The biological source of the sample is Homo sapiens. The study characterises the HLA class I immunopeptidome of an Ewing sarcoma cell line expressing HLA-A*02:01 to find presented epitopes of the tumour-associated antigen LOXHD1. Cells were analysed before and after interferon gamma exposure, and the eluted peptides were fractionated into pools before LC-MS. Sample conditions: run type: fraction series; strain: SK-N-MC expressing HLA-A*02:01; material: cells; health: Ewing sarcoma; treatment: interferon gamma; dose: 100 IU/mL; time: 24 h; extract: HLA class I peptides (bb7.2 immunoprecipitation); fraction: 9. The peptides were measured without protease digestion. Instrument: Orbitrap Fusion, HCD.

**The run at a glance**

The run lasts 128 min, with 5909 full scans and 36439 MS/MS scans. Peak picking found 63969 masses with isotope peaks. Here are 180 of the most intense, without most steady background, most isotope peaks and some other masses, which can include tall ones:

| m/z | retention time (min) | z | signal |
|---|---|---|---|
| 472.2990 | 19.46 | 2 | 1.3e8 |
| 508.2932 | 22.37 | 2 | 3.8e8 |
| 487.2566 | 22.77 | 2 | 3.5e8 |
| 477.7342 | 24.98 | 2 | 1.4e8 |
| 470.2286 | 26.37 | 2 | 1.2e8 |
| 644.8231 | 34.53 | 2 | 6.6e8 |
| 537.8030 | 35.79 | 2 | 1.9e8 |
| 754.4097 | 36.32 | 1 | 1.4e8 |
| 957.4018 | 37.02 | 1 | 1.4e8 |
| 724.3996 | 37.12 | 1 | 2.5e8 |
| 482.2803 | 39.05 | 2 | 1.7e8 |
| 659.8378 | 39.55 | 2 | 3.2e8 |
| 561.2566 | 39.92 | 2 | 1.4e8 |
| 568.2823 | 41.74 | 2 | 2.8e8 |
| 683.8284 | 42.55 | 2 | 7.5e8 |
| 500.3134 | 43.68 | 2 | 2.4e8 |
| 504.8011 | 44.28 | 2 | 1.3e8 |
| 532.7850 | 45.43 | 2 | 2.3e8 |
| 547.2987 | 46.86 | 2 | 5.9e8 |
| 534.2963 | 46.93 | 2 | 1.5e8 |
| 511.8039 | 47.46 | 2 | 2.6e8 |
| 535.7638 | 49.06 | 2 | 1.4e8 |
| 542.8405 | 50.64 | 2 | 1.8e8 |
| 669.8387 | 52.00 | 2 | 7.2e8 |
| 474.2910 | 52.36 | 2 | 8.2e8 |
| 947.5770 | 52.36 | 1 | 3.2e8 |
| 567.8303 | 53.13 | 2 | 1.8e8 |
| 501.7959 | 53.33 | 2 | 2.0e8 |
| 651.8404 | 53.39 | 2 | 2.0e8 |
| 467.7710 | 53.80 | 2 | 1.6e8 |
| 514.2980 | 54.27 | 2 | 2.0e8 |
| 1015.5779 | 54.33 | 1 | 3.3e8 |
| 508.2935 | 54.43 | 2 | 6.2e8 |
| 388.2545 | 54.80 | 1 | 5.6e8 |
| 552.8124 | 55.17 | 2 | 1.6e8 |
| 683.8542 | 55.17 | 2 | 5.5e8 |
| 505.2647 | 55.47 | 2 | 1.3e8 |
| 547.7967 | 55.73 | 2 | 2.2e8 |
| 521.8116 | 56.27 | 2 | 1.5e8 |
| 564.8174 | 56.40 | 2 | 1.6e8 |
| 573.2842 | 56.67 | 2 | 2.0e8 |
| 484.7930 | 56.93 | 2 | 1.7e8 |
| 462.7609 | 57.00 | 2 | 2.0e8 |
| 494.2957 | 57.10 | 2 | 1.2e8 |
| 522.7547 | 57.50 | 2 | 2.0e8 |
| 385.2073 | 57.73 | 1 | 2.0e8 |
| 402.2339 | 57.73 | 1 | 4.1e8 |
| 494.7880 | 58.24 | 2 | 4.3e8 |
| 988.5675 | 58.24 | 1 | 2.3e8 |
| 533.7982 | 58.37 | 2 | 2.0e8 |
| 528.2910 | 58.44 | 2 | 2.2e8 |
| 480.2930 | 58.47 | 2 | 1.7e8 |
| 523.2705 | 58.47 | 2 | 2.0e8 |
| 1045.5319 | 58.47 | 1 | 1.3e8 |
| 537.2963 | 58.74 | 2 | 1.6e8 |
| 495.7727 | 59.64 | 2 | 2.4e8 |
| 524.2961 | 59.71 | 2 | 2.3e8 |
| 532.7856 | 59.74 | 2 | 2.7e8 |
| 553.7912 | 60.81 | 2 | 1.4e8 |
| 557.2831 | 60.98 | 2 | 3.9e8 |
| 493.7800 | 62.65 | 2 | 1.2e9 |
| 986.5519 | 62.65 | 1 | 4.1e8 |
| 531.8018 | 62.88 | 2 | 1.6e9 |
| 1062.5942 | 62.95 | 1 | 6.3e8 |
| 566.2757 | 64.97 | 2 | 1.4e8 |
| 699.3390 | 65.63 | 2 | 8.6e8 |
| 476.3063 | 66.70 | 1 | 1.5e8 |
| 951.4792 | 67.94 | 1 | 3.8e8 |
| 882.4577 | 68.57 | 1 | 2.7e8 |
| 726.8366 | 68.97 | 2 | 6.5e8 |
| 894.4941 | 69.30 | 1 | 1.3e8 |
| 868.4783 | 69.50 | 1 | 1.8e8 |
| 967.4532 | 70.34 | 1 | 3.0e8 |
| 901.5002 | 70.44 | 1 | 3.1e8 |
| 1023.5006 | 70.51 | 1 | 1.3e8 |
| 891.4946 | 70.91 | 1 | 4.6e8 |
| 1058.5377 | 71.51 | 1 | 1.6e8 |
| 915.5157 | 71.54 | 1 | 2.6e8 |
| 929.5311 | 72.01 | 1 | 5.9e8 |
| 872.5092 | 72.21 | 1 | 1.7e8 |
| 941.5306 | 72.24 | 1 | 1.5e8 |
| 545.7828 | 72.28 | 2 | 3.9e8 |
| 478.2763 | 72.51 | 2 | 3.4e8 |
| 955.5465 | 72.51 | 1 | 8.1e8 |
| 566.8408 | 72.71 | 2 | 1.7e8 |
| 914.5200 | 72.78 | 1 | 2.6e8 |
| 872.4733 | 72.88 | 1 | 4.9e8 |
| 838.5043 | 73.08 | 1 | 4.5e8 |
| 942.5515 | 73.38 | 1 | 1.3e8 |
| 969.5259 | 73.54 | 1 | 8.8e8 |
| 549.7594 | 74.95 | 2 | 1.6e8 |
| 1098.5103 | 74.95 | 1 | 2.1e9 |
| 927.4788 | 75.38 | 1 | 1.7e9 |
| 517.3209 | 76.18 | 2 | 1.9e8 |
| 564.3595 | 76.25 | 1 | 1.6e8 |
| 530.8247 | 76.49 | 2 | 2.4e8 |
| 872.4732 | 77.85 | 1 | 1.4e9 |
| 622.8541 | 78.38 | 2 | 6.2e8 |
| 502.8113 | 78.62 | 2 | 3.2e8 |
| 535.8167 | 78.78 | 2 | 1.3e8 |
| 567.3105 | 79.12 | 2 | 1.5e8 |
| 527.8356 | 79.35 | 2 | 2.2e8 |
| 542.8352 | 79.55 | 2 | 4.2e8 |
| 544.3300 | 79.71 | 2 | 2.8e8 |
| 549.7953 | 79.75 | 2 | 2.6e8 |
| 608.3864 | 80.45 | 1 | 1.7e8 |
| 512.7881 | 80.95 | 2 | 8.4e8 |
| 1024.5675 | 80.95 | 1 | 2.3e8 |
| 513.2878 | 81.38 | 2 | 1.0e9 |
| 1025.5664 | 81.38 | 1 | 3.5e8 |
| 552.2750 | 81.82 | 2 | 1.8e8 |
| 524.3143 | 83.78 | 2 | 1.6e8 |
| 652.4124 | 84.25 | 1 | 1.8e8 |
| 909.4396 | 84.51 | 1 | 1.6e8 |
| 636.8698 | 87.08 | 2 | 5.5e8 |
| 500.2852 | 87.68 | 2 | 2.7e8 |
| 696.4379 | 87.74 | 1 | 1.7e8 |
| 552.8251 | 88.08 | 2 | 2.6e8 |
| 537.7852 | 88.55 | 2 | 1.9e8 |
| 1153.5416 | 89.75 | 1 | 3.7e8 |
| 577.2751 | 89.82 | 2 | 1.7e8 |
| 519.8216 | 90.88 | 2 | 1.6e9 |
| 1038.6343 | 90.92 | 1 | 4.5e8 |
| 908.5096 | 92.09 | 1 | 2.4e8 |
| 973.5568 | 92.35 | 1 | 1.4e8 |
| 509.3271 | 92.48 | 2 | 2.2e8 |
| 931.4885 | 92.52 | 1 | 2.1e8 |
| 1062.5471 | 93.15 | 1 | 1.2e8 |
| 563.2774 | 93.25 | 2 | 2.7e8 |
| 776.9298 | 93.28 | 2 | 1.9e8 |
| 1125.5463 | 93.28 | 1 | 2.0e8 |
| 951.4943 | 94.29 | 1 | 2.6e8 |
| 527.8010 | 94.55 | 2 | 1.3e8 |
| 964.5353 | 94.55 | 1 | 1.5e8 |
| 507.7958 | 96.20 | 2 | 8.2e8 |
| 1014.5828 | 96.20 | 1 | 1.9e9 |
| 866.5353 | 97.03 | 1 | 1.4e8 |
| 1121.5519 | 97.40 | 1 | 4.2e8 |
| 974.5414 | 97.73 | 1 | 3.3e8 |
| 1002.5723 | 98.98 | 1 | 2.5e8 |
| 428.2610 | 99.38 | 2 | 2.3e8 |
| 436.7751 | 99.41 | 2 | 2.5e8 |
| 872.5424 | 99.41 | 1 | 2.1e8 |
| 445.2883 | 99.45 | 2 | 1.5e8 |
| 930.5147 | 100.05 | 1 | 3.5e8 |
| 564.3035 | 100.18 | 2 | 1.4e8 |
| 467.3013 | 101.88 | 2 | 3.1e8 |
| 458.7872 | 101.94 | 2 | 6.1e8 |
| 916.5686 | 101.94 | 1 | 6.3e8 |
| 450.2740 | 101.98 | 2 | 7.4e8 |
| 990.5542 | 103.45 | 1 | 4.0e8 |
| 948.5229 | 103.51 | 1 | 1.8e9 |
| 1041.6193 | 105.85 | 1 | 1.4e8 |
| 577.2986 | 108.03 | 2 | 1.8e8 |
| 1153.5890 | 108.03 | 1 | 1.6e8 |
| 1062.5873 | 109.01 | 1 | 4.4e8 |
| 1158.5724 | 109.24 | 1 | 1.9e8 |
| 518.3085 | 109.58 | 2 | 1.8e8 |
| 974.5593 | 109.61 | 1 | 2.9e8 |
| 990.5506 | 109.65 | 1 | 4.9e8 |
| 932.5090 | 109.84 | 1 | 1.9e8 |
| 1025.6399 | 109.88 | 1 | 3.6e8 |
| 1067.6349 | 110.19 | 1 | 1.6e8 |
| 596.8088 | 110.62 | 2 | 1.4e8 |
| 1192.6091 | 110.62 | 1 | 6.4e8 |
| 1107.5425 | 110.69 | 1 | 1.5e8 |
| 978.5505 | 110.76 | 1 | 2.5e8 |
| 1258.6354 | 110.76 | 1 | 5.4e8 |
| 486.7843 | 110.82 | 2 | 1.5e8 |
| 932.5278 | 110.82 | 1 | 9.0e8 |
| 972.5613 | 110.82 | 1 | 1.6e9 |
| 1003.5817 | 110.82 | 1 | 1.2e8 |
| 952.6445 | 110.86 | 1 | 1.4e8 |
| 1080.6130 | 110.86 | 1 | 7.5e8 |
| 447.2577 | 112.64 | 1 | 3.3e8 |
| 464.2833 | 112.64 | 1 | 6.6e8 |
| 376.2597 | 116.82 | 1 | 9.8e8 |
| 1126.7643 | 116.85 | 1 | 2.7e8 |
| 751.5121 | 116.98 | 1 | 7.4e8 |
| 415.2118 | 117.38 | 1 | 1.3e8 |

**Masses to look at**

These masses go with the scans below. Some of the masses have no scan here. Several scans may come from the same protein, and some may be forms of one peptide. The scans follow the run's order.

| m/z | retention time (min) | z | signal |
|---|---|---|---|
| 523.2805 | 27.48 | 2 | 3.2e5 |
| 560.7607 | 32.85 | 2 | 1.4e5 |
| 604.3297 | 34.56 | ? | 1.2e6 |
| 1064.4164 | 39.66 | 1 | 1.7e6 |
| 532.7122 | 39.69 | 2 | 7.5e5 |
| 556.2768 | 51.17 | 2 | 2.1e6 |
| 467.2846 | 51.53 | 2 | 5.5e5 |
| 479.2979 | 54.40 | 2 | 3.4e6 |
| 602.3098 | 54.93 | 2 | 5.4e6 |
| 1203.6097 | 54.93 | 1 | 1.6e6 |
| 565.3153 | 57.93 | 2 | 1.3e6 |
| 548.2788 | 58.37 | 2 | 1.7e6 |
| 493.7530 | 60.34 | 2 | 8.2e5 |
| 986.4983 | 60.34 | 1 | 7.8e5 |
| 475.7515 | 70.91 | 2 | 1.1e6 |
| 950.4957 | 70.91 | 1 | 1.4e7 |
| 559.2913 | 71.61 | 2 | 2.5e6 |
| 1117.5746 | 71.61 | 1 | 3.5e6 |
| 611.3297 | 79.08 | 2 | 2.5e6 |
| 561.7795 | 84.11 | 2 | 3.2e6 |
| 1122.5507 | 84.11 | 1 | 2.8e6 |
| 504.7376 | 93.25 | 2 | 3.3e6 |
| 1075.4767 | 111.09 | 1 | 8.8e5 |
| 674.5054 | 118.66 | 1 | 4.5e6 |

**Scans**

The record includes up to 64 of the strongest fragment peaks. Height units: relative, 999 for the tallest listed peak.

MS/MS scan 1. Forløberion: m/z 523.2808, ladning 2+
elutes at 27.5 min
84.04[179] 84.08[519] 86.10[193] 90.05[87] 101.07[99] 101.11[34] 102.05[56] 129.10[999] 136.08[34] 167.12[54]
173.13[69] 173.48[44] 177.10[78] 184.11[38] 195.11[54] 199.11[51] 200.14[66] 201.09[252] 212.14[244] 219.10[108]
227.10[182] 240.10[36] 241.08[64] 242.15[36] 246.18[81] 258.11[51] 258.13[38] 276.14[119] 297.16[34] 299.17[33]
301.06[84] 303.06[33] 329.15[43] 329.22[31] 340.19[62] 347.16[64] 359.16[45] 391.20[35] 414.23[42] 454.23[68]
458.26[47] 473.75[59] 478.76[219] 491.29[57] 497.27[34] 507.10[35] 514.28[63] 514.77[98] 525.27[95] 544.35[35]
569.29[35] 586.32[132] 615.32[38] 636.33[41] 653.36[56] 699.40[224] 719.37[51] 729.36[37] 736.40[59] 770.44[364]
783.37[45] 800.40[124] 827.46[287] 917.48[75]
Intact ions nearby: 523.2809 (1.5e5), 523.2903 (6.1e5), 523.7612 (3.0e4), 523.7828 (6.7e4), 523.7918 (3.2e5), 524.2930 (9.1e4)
Explained peaks: immonium K-NH3 (84.08) | b7 (827.46) | y2-H2O (201.09) | b6 (699.40) | b8^2+ (478.76) | immonium L/I (86.10) | immonium E-H2O (84.04) | b5 (586.32) | y2 (219.10) | immonium Q (101.07) | y1 (90.05) | y3 (347.16) | parent-H2O^2+ (514.28) | immonium E (102.05) | b4 (458.26) | int TEQ (359.16) | y3-H2O (329.15) | b7^2+ (414.23) | b5-NH3 (569.29) | a1 (101.11) | b3 (329.22)
Match: KVTEQIQEA
Posterior probability: 0.99
Protein: Centrosomal P4.1-associated protein (CPAP, Q9HC77)
Probable co-eluting peptide: KM[+15.9949]PEINAKV, charge 2, m/z 523.29; its peaks: y2 (246.18) | b2 (276.14) | y5 (544.35) | b5 (615.32) | b6 (729.36) | y7 (770.44) | b7 (800.40) | y8 (917.48)

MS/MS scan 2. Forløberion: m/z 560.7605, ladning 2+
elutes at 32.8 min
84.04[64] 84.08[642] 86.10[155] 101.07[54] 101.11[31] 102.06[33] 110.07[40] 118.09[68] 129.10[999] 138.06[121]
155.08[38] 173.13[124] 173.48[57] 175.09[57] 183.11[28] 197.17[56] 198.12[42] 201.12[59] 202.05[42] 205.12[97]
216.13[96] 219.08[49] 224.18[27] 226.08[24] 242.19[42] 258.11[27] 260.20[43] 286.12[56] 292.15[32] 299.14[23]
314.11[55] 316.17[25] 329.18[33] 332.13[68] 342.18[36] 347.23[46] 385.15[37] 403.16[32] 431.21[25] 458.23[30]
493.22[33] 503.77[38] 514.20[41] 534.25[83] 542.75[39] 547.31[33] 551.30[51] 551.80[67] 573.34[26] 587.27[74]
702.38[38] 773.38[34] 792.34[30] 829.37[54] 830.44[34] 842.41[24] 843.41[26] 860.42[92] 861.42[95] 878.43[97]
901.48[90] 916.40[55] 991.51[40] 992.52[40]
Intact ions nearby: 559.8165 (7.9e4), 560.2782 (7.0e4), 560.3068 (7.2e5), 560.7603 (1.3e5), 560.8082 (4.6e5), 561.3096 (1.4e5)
Explained peaks: immonium L/I (86.10) | a2 (173.13) | y2 (205.12) | y5 (534.25) | b5 (587.27) | y1 (118.09) | immonium E-H2O (84.04) | b2 (201.12) | b8 (916.40) | immonium Q (101.07) | b7 (829.37) | b3 (329.18) | immonium E (102.06) | y3 (292.15) | b4 (458.23) | y7 (792.34) | b2-H2O (183.11)
Match: SLQEENQSSV
Posterior probability: 0.99
Protein: DNA topoisomerase 2-binding protein 1 (TOPBP1, Q92547)

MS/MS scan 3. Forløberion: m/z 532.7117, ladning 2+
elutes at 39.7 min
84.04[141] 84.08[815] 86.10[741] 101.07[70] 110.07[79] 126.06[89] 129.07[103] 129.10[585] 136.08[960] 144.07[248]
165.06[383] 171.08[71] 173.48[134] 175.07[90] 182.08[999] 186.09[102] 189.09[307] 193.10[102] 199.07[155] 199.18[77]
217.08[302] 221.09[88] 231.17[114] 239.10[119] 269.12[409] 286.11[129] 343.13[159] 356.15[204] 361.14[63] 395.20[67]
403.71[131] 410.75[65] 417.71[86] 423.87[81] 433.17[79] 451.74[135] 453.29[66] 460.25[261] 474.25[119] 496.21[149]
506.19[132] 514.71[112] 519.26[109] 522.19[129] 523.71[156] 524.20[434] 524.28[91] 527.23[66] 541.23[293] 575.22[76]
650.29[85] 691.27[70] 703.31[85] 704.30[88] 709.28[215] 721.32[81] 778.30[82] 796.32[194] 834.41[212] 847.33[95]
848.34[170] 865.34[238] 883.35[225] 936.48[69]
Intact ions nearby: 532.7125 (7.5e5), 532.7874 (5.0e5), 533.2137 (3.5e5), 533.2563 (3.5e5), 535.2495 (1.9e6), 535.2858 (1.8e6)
Explained peaks: y1 (182.08) | immonium Y (136.08) | b5 (524.20) | y2 (269.12) | a2 (189.09) | b2 (217.08) | y5 (541.23) | b9-H2O (865.34) | b9 (883.35) | b7 (709.28) | y3 (356.15) | b8 (796.32) | y8 (848.34) | b4-H2O (343.13) | parent-H2O^2+ (523.71) | b2-H2O (199.07) | a5 (496.21) | immonium Q-NH3 (84.04) | b5-H2O (506.19) | b3-H2O (286.11) | int GQ (186.09) | int GY-CO (193.10) | int SS (175.07) | int GY (221.09) | y6 (704.30) | b8-H2O (778.30) | b7-H2O (691.27) | immonium Q (101.07) | b4 (361.14)
Match: DTSGYGQSSY
Posterior probability: 0.99
Protein: RNA-binding protein FUS (FUS, P35637)

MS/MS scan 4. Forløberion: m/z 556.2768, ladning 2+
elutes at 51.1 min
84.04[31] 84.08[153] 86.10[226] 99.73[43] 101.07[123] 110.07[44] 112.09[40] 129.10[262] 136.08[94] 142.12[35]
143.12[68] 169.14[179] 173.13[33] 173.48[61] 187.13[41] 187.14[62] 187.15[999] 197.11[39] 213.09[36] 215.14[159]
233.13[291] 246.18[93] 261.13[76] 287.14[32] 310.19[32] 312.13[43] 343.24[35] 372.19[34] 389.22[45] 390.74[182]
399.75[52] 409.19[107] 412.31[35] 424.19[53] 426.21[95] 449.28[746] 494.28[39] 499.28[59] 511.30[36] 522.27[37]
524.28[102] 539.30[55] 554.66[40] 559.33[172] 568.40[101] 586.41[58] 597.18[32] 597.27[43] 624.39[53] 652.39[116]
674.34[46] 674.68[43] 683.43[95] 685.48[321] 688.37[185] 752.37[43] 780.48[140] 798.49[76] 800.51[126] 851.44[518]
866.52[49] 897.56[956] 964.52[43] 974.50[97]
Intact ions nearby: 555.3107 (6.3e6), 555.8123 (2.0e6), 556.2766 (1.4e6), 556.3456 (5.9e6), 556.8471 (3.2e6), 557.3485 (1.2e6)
Explained peaks: y7 (851.44) | a2 (233.13) | immonium L/I (86.10) | y6 (688.37) | y5 (559.33) | parent-CH4SO^2+ (524.28) | immonium Y (136.08) | b2 (261.13) | b3 (424.19) | y3 (389.22) | y8 (964.52) | immonium R-NH3 (112.09) | y3-NH3 (372.19) | immonium E-H2O (84.04)
Match: M[+15.9949]IYEGIRDV
Posterior probability: 0.99
Protein: Serine hydrolase BPHL (BPHL, Q86WA6)
Probable co-eluting peptide: TLPDGRIIKV, charge 2, m/z 556.35; its peaks: b2 (215.14) | y2 (246.18) | y6 (685.48) | y7 (800.51) | b8 (866.52) | y8 (897.56)

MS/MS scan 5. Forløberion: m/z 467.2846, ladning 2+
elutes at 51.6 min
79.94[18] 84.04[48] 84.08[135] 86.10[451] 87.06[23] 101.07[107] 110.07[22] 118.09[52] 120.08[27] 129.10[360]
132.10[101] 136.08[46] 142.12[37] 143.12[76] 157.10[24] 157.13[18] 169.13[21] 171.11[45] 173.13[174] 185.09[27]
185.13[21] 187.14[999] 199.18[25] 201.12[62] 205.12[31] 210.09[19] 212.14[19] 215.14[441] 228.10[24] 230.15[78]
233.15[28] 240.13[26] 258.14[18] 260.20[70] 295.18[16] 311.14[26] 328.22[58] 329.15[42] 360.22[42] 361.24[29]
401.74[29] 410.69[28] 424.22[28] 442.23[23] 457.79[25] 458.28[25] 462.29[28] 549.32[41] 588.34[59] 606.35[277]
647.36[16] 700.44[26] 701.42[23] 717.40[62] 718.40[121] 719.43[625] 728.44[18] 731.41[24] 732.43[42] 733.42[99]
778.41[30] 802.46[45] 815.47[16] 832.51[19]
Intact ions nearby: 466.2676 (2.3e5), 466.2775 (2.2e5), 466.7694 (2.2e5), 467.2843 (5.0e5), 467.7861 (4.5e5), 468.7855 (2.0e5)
Explained peaks: a2 (187.14) | y7 (719.43) | immonium L/I (86.10) | b2 (215.14) | y6 (606.35) | immonium K-NH3 (84.08) | y1 (132.10) | int TK (230.15) | int LG-CO (143.12) | y2 (260.20) | y6-H2O (588.34) | b3 (328.22) | int LG (171.11) | y7^2+ (360.22) | y5 (549.32) | y3 (361.24) | b8^2+ (401.74) | y4 (462.29) | int LGS-H2O (240.13) | parent-H2O^2+ (458.28) | y7-H2O (701.42) | int TK-H2O (212.14) | y8 (832.51) | int LGS (258.14)
Match: TLLGSTTKI
Posterior probability: 0.99
Protein: DNA polymerase epsilon subunit 2 (POLE2, P56282)

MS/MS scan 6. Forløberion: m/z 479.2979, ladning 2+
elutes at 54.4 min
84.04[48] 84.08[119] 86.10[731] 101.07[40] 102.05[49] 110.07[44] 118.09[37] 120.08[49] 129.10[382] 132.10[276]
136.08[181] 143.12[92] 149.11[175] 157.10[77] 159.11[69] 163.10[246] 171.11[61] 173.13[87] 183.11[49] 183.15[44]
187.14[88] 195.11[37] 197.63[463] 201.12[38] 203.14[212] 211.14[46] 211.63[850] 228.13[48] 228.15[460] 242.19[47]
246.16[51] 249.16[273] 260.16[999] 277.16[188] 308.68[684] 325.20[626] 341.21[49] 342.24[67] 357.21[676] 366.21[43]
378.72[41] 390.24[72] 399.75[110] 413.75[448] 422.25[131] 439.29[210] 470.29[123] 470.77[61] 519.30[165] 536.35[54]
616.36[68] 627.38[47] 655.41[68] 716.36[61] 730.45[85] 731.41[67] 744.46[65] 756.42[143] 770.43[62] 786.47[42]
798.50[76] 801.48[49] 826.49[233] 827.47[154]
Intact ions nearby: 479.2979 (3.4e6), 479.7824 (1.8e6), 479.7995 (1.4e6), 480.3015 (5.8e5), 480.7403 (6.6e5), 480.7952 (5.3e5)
Explained peaks: b5^2+ (260.16) | b4^2+ (211.63) | immonium L/I (86.10) | b6^2+ (308.68) | b7^2+ (357.21) | b3 (325.20) | b2 (228.15) | b8^2+ (413.75) | y1 (132.10) | b8 (826.49) | y4 (439.29) | b5 (519.30) | b4 (422.25) | parent-H2O^2+ (470.29) | y7 (730.45) | a8 (798.50) | b6 (616.36) | y3 (342.24) | y5 (536.35) | y8 (801.48) | int PL (211.14) | int PL-CO (183.15) | int PP (195.11)
Match: RAPPPPPLL
Posterior probability: 0.99
Protein: Tyrosine-protein kinase RYK (RYK, P34925)

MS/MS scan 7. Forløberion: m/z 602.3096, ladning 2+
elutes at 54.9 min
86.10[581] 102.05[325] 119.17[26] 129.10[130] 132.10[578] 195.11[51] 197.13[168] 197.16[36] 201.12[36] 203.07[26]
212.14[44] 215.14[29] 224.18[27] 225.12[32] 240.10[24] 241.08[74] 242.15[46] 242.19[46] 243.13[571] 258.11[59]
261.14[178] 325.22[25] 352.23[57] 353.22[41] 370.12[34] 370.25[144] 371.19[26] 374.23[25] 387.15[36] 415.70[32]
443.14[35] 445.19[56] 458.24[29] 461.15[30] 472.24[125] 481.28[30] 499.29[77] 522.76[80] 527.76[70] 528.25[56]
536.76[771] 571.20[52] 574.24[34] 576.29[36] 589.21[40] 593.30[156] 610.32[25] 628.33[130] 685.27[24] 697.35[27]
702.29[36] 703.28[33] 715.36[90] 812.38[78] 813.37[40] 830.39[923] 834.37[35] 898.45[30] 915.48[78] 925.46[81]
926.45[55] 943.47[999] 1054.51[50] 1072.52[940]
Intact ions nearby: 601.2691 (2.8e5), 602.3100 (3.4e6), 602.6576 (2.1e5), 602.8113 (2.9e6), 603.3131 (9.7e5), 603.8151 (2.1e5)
Explained peaks: b8 (943.47) | b9 (1072.52) | b7 (830.39) | b9^2+ (536.76) | immonium L/I (86.10) | y1 (132.10) | y2-H2O (243.13) | immonium E (102.05) | y2 (261.14) | parent-H2O^2+ (593.30) | b3 (370.25) | b5 (628.33) | b8^2+ (472.24) | b6 (715.36) | b8-H2O (925.46) | b7-H2O (812.38) | a8 (915.48) | b4 (499.29) | b9-H2O^2+ (527.76) | int QE (258.11) | b3-H2O (352.23) | b9-NH3^2+ (528.25) | int ESDL (445.19) | b8-NH3 (926.45) | b9-H2O (1054.51) | b2 (242.19) | int LQ (242.15) | b3-NH3 (353.22) | b7-NH3 (813.37) | int QEE (387.15) | y5 (576.29) | y7 (834.37) | b7^2+ (415.70) | int EESD (461.15) | b4-H2O (481.28) | b6-H2O (697.35) | b2-H2O (224.18) | int SD (203.07) | int LQE (371.19) | y3 (374.23) | b5-H2O (610.32) | int QE-H2O (240.10)
Match: KLQEESDLEL
Posterior probability: 0.99
Protein: Eukaryotic translation initiation factor 3 subunit J (EIF3J, O75822)

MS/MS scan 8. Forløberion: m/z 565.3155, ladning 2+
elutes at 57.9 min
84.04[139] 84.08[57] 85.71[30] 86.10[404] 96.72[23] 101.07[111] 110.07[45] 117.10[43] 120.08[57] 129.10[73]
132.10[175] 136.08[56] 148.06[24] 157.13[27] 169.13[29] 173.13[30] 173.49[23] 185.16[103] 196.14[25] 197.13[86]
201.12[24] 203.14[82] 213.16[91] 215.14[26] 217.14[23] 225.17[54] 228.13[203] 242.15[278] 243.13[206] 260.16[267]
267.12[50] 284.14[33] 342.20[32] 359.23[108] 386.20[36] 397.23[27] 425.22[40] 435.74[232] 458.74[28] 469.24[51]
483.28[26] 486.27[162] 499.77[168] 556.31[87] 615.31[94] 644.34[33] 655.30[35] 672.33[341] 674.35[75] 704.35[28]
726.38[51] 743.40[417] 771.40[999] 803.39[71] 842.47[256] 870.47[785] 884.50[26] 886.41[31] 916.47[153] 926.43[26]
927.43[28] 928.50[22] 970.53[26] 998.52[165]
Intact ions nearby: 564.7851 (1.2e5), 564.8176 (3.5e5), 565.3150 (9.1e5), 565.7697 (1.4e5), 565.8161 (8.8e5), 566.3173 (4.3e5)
Explained peaks: b7 (771.40) | b8 (870.47) | a7 (743.40) | immonium L/I (86.10) | b6 (672.33) | y2-H2O (242.15) | y2 (260.16) | a8 (842.47) | b8^2+ (435.74) | y2-NH3 (243.13) | int VQ (228.13) | y1 (132.10) | b9^2+ (499.77) | b9 (998.52) | b4 (486.27) | immonium E-H2O (84.04) | immonium Q (101.07) | y3 (359.23) | b5 (615.31) | parent-H2O^2+ (556.31) | int IT-H2O (197.13) | b4-NH3 (469.24) | b7^2+ (386.20) | b6-NH3 (655.30) | a6 (644.34) | y3-NH3 (342.20) | int IT (215.14) | a9 (970.53)
Match: RITDEGVVQI
Posterior probability: 0.99
Protein: F-box/LRR-repeat protein 2 (FBXL2, Q9UKC9)

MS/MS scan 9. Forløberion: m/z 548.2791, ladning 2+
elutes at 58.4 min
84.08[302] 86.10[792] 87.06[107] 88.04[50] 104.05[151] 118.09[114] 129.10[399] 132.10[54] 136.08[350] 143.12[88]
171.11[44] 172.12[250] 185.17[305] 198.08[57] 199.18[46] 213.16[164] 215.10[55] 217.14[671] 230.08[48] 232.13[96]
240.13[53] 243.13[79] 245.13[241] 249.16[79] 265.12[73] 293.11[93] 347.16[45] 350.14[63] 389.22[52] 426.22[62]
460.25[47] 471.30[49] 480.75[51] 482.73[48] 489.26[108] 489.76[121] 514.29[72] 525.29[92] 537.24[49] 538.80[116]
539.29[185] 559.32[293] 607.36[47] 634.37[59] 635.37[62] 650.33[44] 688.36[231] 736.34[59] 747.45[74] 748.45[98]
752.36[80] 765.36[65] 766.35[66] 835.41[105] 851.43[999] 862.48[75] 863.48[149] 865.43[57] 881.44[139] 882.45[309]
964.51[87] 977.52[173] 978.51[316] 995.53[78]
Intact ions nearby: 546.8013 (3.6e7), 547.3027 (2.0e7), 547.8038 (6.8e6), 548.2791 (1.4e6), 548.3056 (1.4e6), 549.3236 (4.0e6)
Relative to scan 4, this peptide measures about 16.00 Da lighter. The peaks in common include scan 4's y3, y5, y6, y7 and y8. Shifted by that mass: scan 4's b2 to 245.13.
Explained peaks: y7 (851.43) | immonium L/I (86.10) | a2 (217.14) | immonium Y (136.08) | y5 (559.32) | b2 (245.13) | y6 (688.36) | immonium M (104.05) | y1 (118.09) | int YE (293.11) | int GI-CO (143.12) | y8 (964.51) | int YE-CO (265.12) | int YEG (350.14) | y7^2+ (426.22) | y2-H2O (215.10) | y3 (389.22) | immonium D (88.04) | b4 (537.24) | int GI (171.11)
Match: MIYEGIRDV
Posterior probability: 0.99
Protein: Serine hydrolase BPHL (BPHL, Q86WA6)

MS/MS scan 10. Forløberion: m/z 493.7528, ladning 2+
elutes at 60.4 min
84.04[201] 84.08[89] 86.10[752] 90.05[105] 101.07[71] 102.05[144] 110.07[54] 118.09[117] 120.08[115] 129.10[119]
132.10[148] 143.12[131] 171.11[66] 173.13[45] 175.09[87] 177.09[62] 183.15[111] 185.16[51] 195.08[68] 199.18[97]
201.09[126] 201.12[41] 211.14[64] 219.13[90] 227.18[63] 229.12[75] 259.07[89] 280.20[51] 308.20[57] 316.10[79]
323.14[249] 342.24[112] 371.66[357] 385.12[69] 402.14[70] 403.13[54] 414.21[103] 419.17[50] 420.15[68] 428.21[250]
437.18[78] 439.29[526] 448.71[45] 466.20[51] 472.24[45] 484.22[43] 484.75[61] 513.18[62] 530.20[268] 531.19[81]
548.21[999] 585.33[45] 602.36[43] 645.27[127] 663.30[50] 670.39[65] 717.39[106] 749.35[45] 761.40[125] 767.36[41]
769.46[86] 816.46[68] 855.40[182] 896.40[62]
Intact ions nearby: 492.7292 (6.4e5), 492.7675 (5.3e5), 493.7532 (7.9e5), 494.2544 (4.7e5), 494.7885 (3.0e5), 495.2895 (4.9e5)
Explained peaks: b5 (548.21) | immonium L/I (86.10) | y4 (439.29) | b5-H2O (530.20) | immonium Q-NH3 (84.04) | b8 (855.40) | y1 (132.10) | b6 (645.27) | y3 (342.24) | int PL-CO (183.15) | b2-NH3 (259.07) | b5-NH3 (531.19) | b3-NH3 (316.10) | a1 (101.07) | b4-H2O (402.14) | b4 (420.15) | int PL (211.14) | y2-H2O (227.18) | parent-H2O^2+ (484.75) | int PPL (308.20) | b4-NH3 (403.13)
Match: QM[+15.9949]GSQPPLL
Posterior probability: 0.99
Protein: Transcription factor 7-like 1 (TCF7L1, Q9HCS4)

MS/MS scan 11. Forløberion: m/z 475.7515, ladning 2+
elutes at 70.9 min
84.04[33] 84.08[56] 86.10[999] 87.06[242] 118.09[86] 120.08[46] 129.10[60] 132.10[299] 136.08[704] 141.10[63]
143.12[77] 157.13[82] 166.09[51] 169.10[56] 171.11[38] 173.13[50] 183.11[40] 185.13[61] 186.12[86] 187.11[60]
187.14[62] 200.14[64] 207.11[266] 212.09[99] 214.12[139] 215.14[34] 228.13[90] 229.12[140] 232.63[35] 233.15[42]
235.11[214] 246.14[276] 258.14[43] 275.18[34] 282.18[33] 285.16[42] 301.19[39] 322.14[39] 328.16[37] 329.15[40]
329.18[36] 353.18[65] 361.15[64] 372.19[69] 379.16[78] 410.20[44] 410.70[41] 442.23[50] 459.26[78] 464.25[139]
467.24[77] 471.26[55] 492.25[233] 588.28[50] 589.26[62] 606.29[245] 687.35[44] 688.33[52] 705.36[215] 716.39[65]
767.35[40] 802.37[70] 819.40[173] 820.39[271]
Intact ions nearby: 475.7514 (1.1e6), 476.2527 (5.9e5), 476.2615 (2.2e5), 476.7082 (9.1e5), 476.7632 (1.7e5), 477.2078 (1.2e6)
Explained peaks: immonium L/I (86.10) | immonium Y (136.08) | y1 (132.10) | y2 (246.14) | a2 (207.11) | b6 (606.29) | immonium N (87.06) | b5 (492.25) | b7 (705.36) | b2 (235.11) | b8 (819.40) | y2-NH3 (229.12) | int NV (214.12) | a5 (464.25) | y2-H2O (228.13) | int NV-CO (186.12) | b4 (379.16) | y4 (459.26) | parent-NH3^2+ (467.24) | int GI-CO (143.12) | b8-NH3 (802.37) | int SGIN (372.19) | y7 (716.39) | b4-H2O (361.15) | b6-NH3 (589.26) | b7-NH3 (688.33) | b6-H2O (588.28) | y4-NH3 (442.23) | b7-H2O (687.35) | int SGI (258.14) | int GIN (285.16) | b3 (322.14) | int GI (171.11) | int NVN (328.16) | int ASGI (329.18)
Match: YASGINVNL
Posterior probability: 0.99
Protein: Transmembrane protein 131-like (TMEM131L, A2VDJ0)

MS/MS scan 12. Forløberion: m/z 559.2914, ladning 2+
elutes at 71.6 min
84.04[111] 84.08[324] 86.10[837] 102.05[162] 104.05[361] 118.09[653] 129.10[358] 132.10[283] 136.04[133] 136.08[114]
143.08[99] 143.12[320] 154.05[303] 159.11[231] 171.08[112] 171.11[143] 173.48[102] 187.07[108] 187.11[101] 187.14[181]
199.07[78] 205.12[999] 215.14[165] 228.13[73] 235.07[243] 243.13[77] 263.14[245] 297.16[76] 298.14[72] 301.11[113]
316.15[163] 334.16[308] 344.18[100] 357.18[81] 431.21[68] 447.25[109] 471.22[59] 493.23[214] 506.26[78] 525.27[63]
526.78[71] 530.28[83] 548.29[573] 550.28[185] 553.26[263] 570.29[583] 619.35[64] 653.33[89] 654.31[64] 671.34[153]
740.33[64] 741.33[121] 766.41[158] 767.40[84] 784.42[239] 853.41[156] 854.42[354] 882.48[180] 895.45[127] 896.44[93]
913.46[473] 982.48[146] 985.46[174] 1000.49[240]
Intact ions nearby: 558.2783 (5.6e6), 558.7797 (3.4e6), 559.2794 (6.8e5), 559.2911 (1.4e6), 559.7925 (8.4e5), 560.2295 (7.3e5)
Explained peaks: y2 (205.12) | immonium L/I (86.10) | y1 (118.09) | b6 (570.29) | y5 (548.29) | b9 (913.46) | a2 (143.12) | y3 (334.16) | b6-NH3 (553.26) | b10 (1000.49) | b8 (784.42) | parent-H2O^2+ (550.28) | int TI-CO (187.14) | int TI (215.14) | y3-H2O (316.15) | immonium E (102.05) | b8-H2O (766.41) | b7 (671.34) | b10-H2O (982.48) | b2 (171.11) | b9-H2O (895.45) | int GEN (301.11) | immonium E-H2O (84.04) | y4 (447.25) | int GE (187.07) | y2-H2O (187.11) | int TIE (344.18) | b9-NH3 (896.44) | b7-H2O (653.33) | b8-NH3 (767.40) | y5-H2O (530.28) | b4 (357.18) | int IE (243.13) | b3 (228.13) | int TIES (431.21) | b7-NH3 (654.31) | b5 (471.22)
Match: GLGENVTIESV
Posterior probability: 0.99
Protein: RNA-binding protein FUS (FUS, P35637)

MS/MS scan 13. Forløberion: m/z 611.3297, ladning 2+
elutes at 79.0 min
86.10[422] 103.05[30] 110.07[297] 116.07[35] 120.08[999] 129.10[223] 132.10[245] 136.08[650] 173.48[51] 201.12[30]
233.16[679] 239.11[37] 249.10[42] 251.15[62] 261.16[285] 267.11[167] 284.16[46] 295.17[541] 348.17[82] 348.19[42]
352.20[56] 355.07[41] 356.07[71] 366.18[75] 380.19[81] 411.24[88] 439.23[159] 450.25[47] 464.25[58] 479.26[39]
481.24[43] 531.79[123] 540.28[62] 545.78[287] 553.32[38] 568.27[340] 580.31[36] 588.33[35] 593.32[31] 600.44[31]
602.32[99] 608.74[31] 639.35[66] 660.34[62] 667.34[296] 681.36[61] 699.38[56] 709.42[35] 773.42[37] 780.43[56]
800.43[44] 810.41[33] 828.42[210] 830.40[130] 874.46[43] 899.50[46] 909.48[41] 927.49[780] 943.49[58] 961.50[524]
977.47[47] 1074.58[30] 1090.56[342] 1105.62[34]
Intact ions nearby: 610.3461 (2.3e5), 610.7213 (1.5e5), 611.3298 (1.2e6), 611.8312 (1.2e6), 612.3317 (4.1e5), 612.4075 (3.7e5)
Explained peaks: immonium F (120.08) | b8 (927.49) | a2 (233.16) | immonium Y (136.08) | y2 (295.17) | y8 (961.50) | immonium L/I (86.10) | b9 (1090.56) | immonium H (110.07) | b9^2+ (545.78) | b2 (261.16) | y1 (132.10) | b7 (828.42) | int HE (267.11) | int STLH (439.23) | parent-H2O^2+ (602.32) | int HEV-H2O (348.17) | int LHE (380.19) | int HEV (366.18) | int LH (251.15) | y5 (660.34) | b8^2+ (464.25) | y8-H2O (943.49) | b6 (699.38) | int TLH (352.20) | a8 (899.50) | a7 (800.43) | y7 (874.46) | int TLHE (481.24) | b3 (348.19) | int HE-H2O (249.10) | b8-H2O (909.48) | int LHEV (479.26) | y6 (773.42) | int HE-CO (239.11) | b7-H2O (810.41) | int LS (201.12) | y9 (1074.58)
Match: FLSTLHEVYL
Posterior probability: 0.99
Protein: mRNA-decapping enzyme 1A (DCP1A, Q9NPI6)

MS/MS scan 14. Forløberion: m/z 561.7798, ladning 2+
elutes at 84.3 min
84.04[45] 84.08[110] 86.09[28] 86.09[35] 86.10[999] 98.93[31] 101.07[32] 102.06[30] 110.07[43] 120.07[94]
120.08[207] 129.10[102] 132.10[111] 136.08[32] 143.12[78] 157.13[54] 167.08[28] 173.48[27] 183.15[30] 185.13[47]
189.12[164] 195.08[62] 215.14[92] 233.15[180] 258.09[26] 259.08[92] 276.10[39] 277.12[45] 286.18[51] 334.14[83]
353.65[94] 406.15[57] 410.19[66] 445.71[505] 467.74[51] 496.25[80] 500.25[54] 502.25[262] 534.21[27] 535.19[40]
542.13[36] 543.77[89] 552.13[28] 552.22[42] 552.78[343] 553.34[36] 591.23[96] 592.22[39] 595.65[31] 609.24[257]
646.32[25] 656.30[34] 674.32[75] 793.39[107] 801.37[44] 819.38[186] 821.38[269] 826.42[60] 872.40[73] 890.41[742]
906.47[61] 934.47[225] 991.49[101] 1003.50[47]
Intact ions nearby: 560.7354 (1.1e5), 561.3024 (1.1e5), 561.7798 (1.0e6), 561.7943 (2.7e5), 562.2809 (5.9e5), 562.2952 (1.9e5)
Explained peaks: immonium L/I (86.10) | b8 (890.41) | parent-H2O^2+ (552.78) | b5 (609.24) | immonium F (120.08) | b7 (819.38) | y2 (233.15) | b5-H2O (591.23) | y1 (120.07) | b2-NH3 (259.08) | y2-H2O (215.14) | int FEG (334.14) | b8-H2O (872.40) | b8-CH4SO (826.42) | b3-NH3 (406.15) | int LA-CO (157.13) | y3-H2O (286.18) | b9 (1003.50) | int LA (185.13) | int FE (277.12) | immonium E-H2O (84.04) | b7-H2O (801.37) | b4 (552.22) | b4-NH3 (535.19) | b2 (276.10) | b5-NH3 (592.22) | y6-H2O (553.34) | a1 (101.07) | y1-H2O (102.06) | b4-H2O (534.21) | b2-H2O (258.09)
Match: QM[+15.9949]FEGPLALT
Posterior probability: 0.99
Protein: Threonylcarbamoyl-AMP synthase (YRDC, Q86U90)
Probable co-eluting peptide: RLDDSSFLGL, charge 2, m/z 561.79; its peaks: y1 (132.10) | y2 (189.12) | b4 (500.25) | b6 (674.32) | b7 (821.38) | b8 (934.47) | b9 (991.49)

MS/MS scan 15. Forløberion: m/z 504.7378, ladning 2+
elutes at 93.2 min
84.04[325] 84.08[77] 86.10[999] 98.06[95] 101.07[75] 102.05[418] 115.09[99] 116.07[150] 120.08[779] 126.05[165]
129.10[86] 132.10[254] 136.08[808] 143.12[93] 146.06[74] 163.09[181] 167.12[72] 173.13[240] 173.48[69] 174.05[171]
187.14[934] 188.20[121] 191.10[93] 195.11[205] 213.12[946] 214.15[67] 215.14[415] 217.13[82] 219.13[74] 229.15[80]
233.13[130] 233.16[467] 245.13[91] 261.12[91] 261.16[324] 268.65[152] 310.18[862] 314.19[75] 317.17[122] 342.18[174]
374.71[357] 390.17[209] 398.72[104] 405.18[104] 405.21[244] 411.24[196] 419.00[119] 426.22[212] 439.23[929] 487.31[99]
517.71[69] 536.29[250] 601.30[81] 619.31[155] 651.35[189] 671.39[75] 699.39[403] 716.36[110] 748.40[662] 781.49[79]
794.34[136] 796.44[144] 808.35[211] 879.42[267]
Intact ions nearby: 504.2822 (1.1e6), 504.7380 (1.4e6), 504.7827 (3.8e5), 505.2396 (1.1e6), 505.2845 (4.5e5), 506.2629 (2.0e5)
Explained peaks: none made
Match: none found

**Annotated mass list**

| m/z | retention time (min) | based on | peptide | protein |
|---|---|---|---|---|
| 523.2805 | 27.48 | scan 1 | KVTEQIQEA | CPAP |
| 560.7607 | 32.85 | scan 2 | SLQEENQSSV | TOPBP1 |
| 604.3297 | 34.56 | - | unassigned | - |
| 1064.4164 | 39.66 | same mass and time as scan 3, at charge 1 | DTSGYGQSSY | FUS |
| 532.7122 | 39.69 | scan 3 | DTSGYGQSSY | FUS |
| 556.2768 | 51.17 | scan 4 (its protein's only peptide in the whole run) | M[+15.9949]IYEGIRDV | BPHL (rests on one peptide) |
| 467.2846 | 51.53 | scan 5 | TLLGSTTKI | POLE2 |
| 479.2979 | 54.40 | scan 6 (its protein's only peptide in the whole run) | RAPPPPPLL | RYK (rests on one peptide) |
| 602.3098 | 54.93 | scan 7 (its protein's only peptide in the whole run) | KLQEESDLEL | EIF3J (rests on one peptide) |
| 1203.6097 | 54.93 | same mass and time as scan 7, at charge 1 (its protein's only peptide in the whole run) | KLQEESDLEL | EIF3J (rests on one peptide) |
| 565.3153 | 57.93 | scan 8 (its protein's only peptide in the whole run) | RITDEGVVQI | FBXL2 (rests on one peptide) |
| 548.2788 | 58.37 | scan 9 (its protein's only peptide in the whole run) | MIYEGIRDV | BPHL (rests on one peptide) |
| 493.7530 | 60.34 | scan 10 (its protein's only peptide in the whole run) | QM[+15.9949]GSQPPLL | TCF7L1 (rests on one peptide) |
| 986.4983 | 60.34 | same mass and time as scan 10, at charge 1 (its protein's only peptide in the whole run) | QM[+15.9949]GSQPPLL | TCF7L1 (rests on one peptide) |
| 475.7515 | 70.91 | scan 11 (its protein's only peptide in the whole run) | YASGINVNL | TMEM131L (rests on one peptide) |
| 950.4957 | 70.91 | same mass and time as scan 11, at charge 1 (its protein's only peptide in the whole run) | YASGINVNL | TMEM131L (rests on one peptide) |
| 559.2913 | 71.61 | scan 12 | GLGENVTIESV | FUS |
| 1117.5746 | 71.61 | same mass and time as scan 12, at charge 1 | GLGENVTIESV | FUS |
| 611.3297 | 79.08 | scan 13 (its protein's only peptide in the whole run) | FLSTLHEVYL | DCP1A (rests on one peptide) |
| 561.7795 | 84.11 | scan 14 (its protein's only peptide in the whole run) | QM[+15.9949]FEGPLALT | YRDC (rests on one peptide) |
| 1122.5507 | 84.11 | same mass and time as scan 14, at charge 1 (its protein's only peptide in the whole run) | QM[+15.9949]FEGPLALT | YRDC (rests on one peptide) |
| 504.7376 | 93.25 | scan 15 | unassigned | - |
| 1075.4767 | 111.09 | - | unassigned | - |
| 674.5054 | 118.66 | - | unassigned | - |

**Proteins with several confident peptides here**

- Scans 3 and 12: 2 peptides of RNA-binding protein FUS (FUS, P35637). These scans cover residues 46-55 and 291-301 of its 526 residues.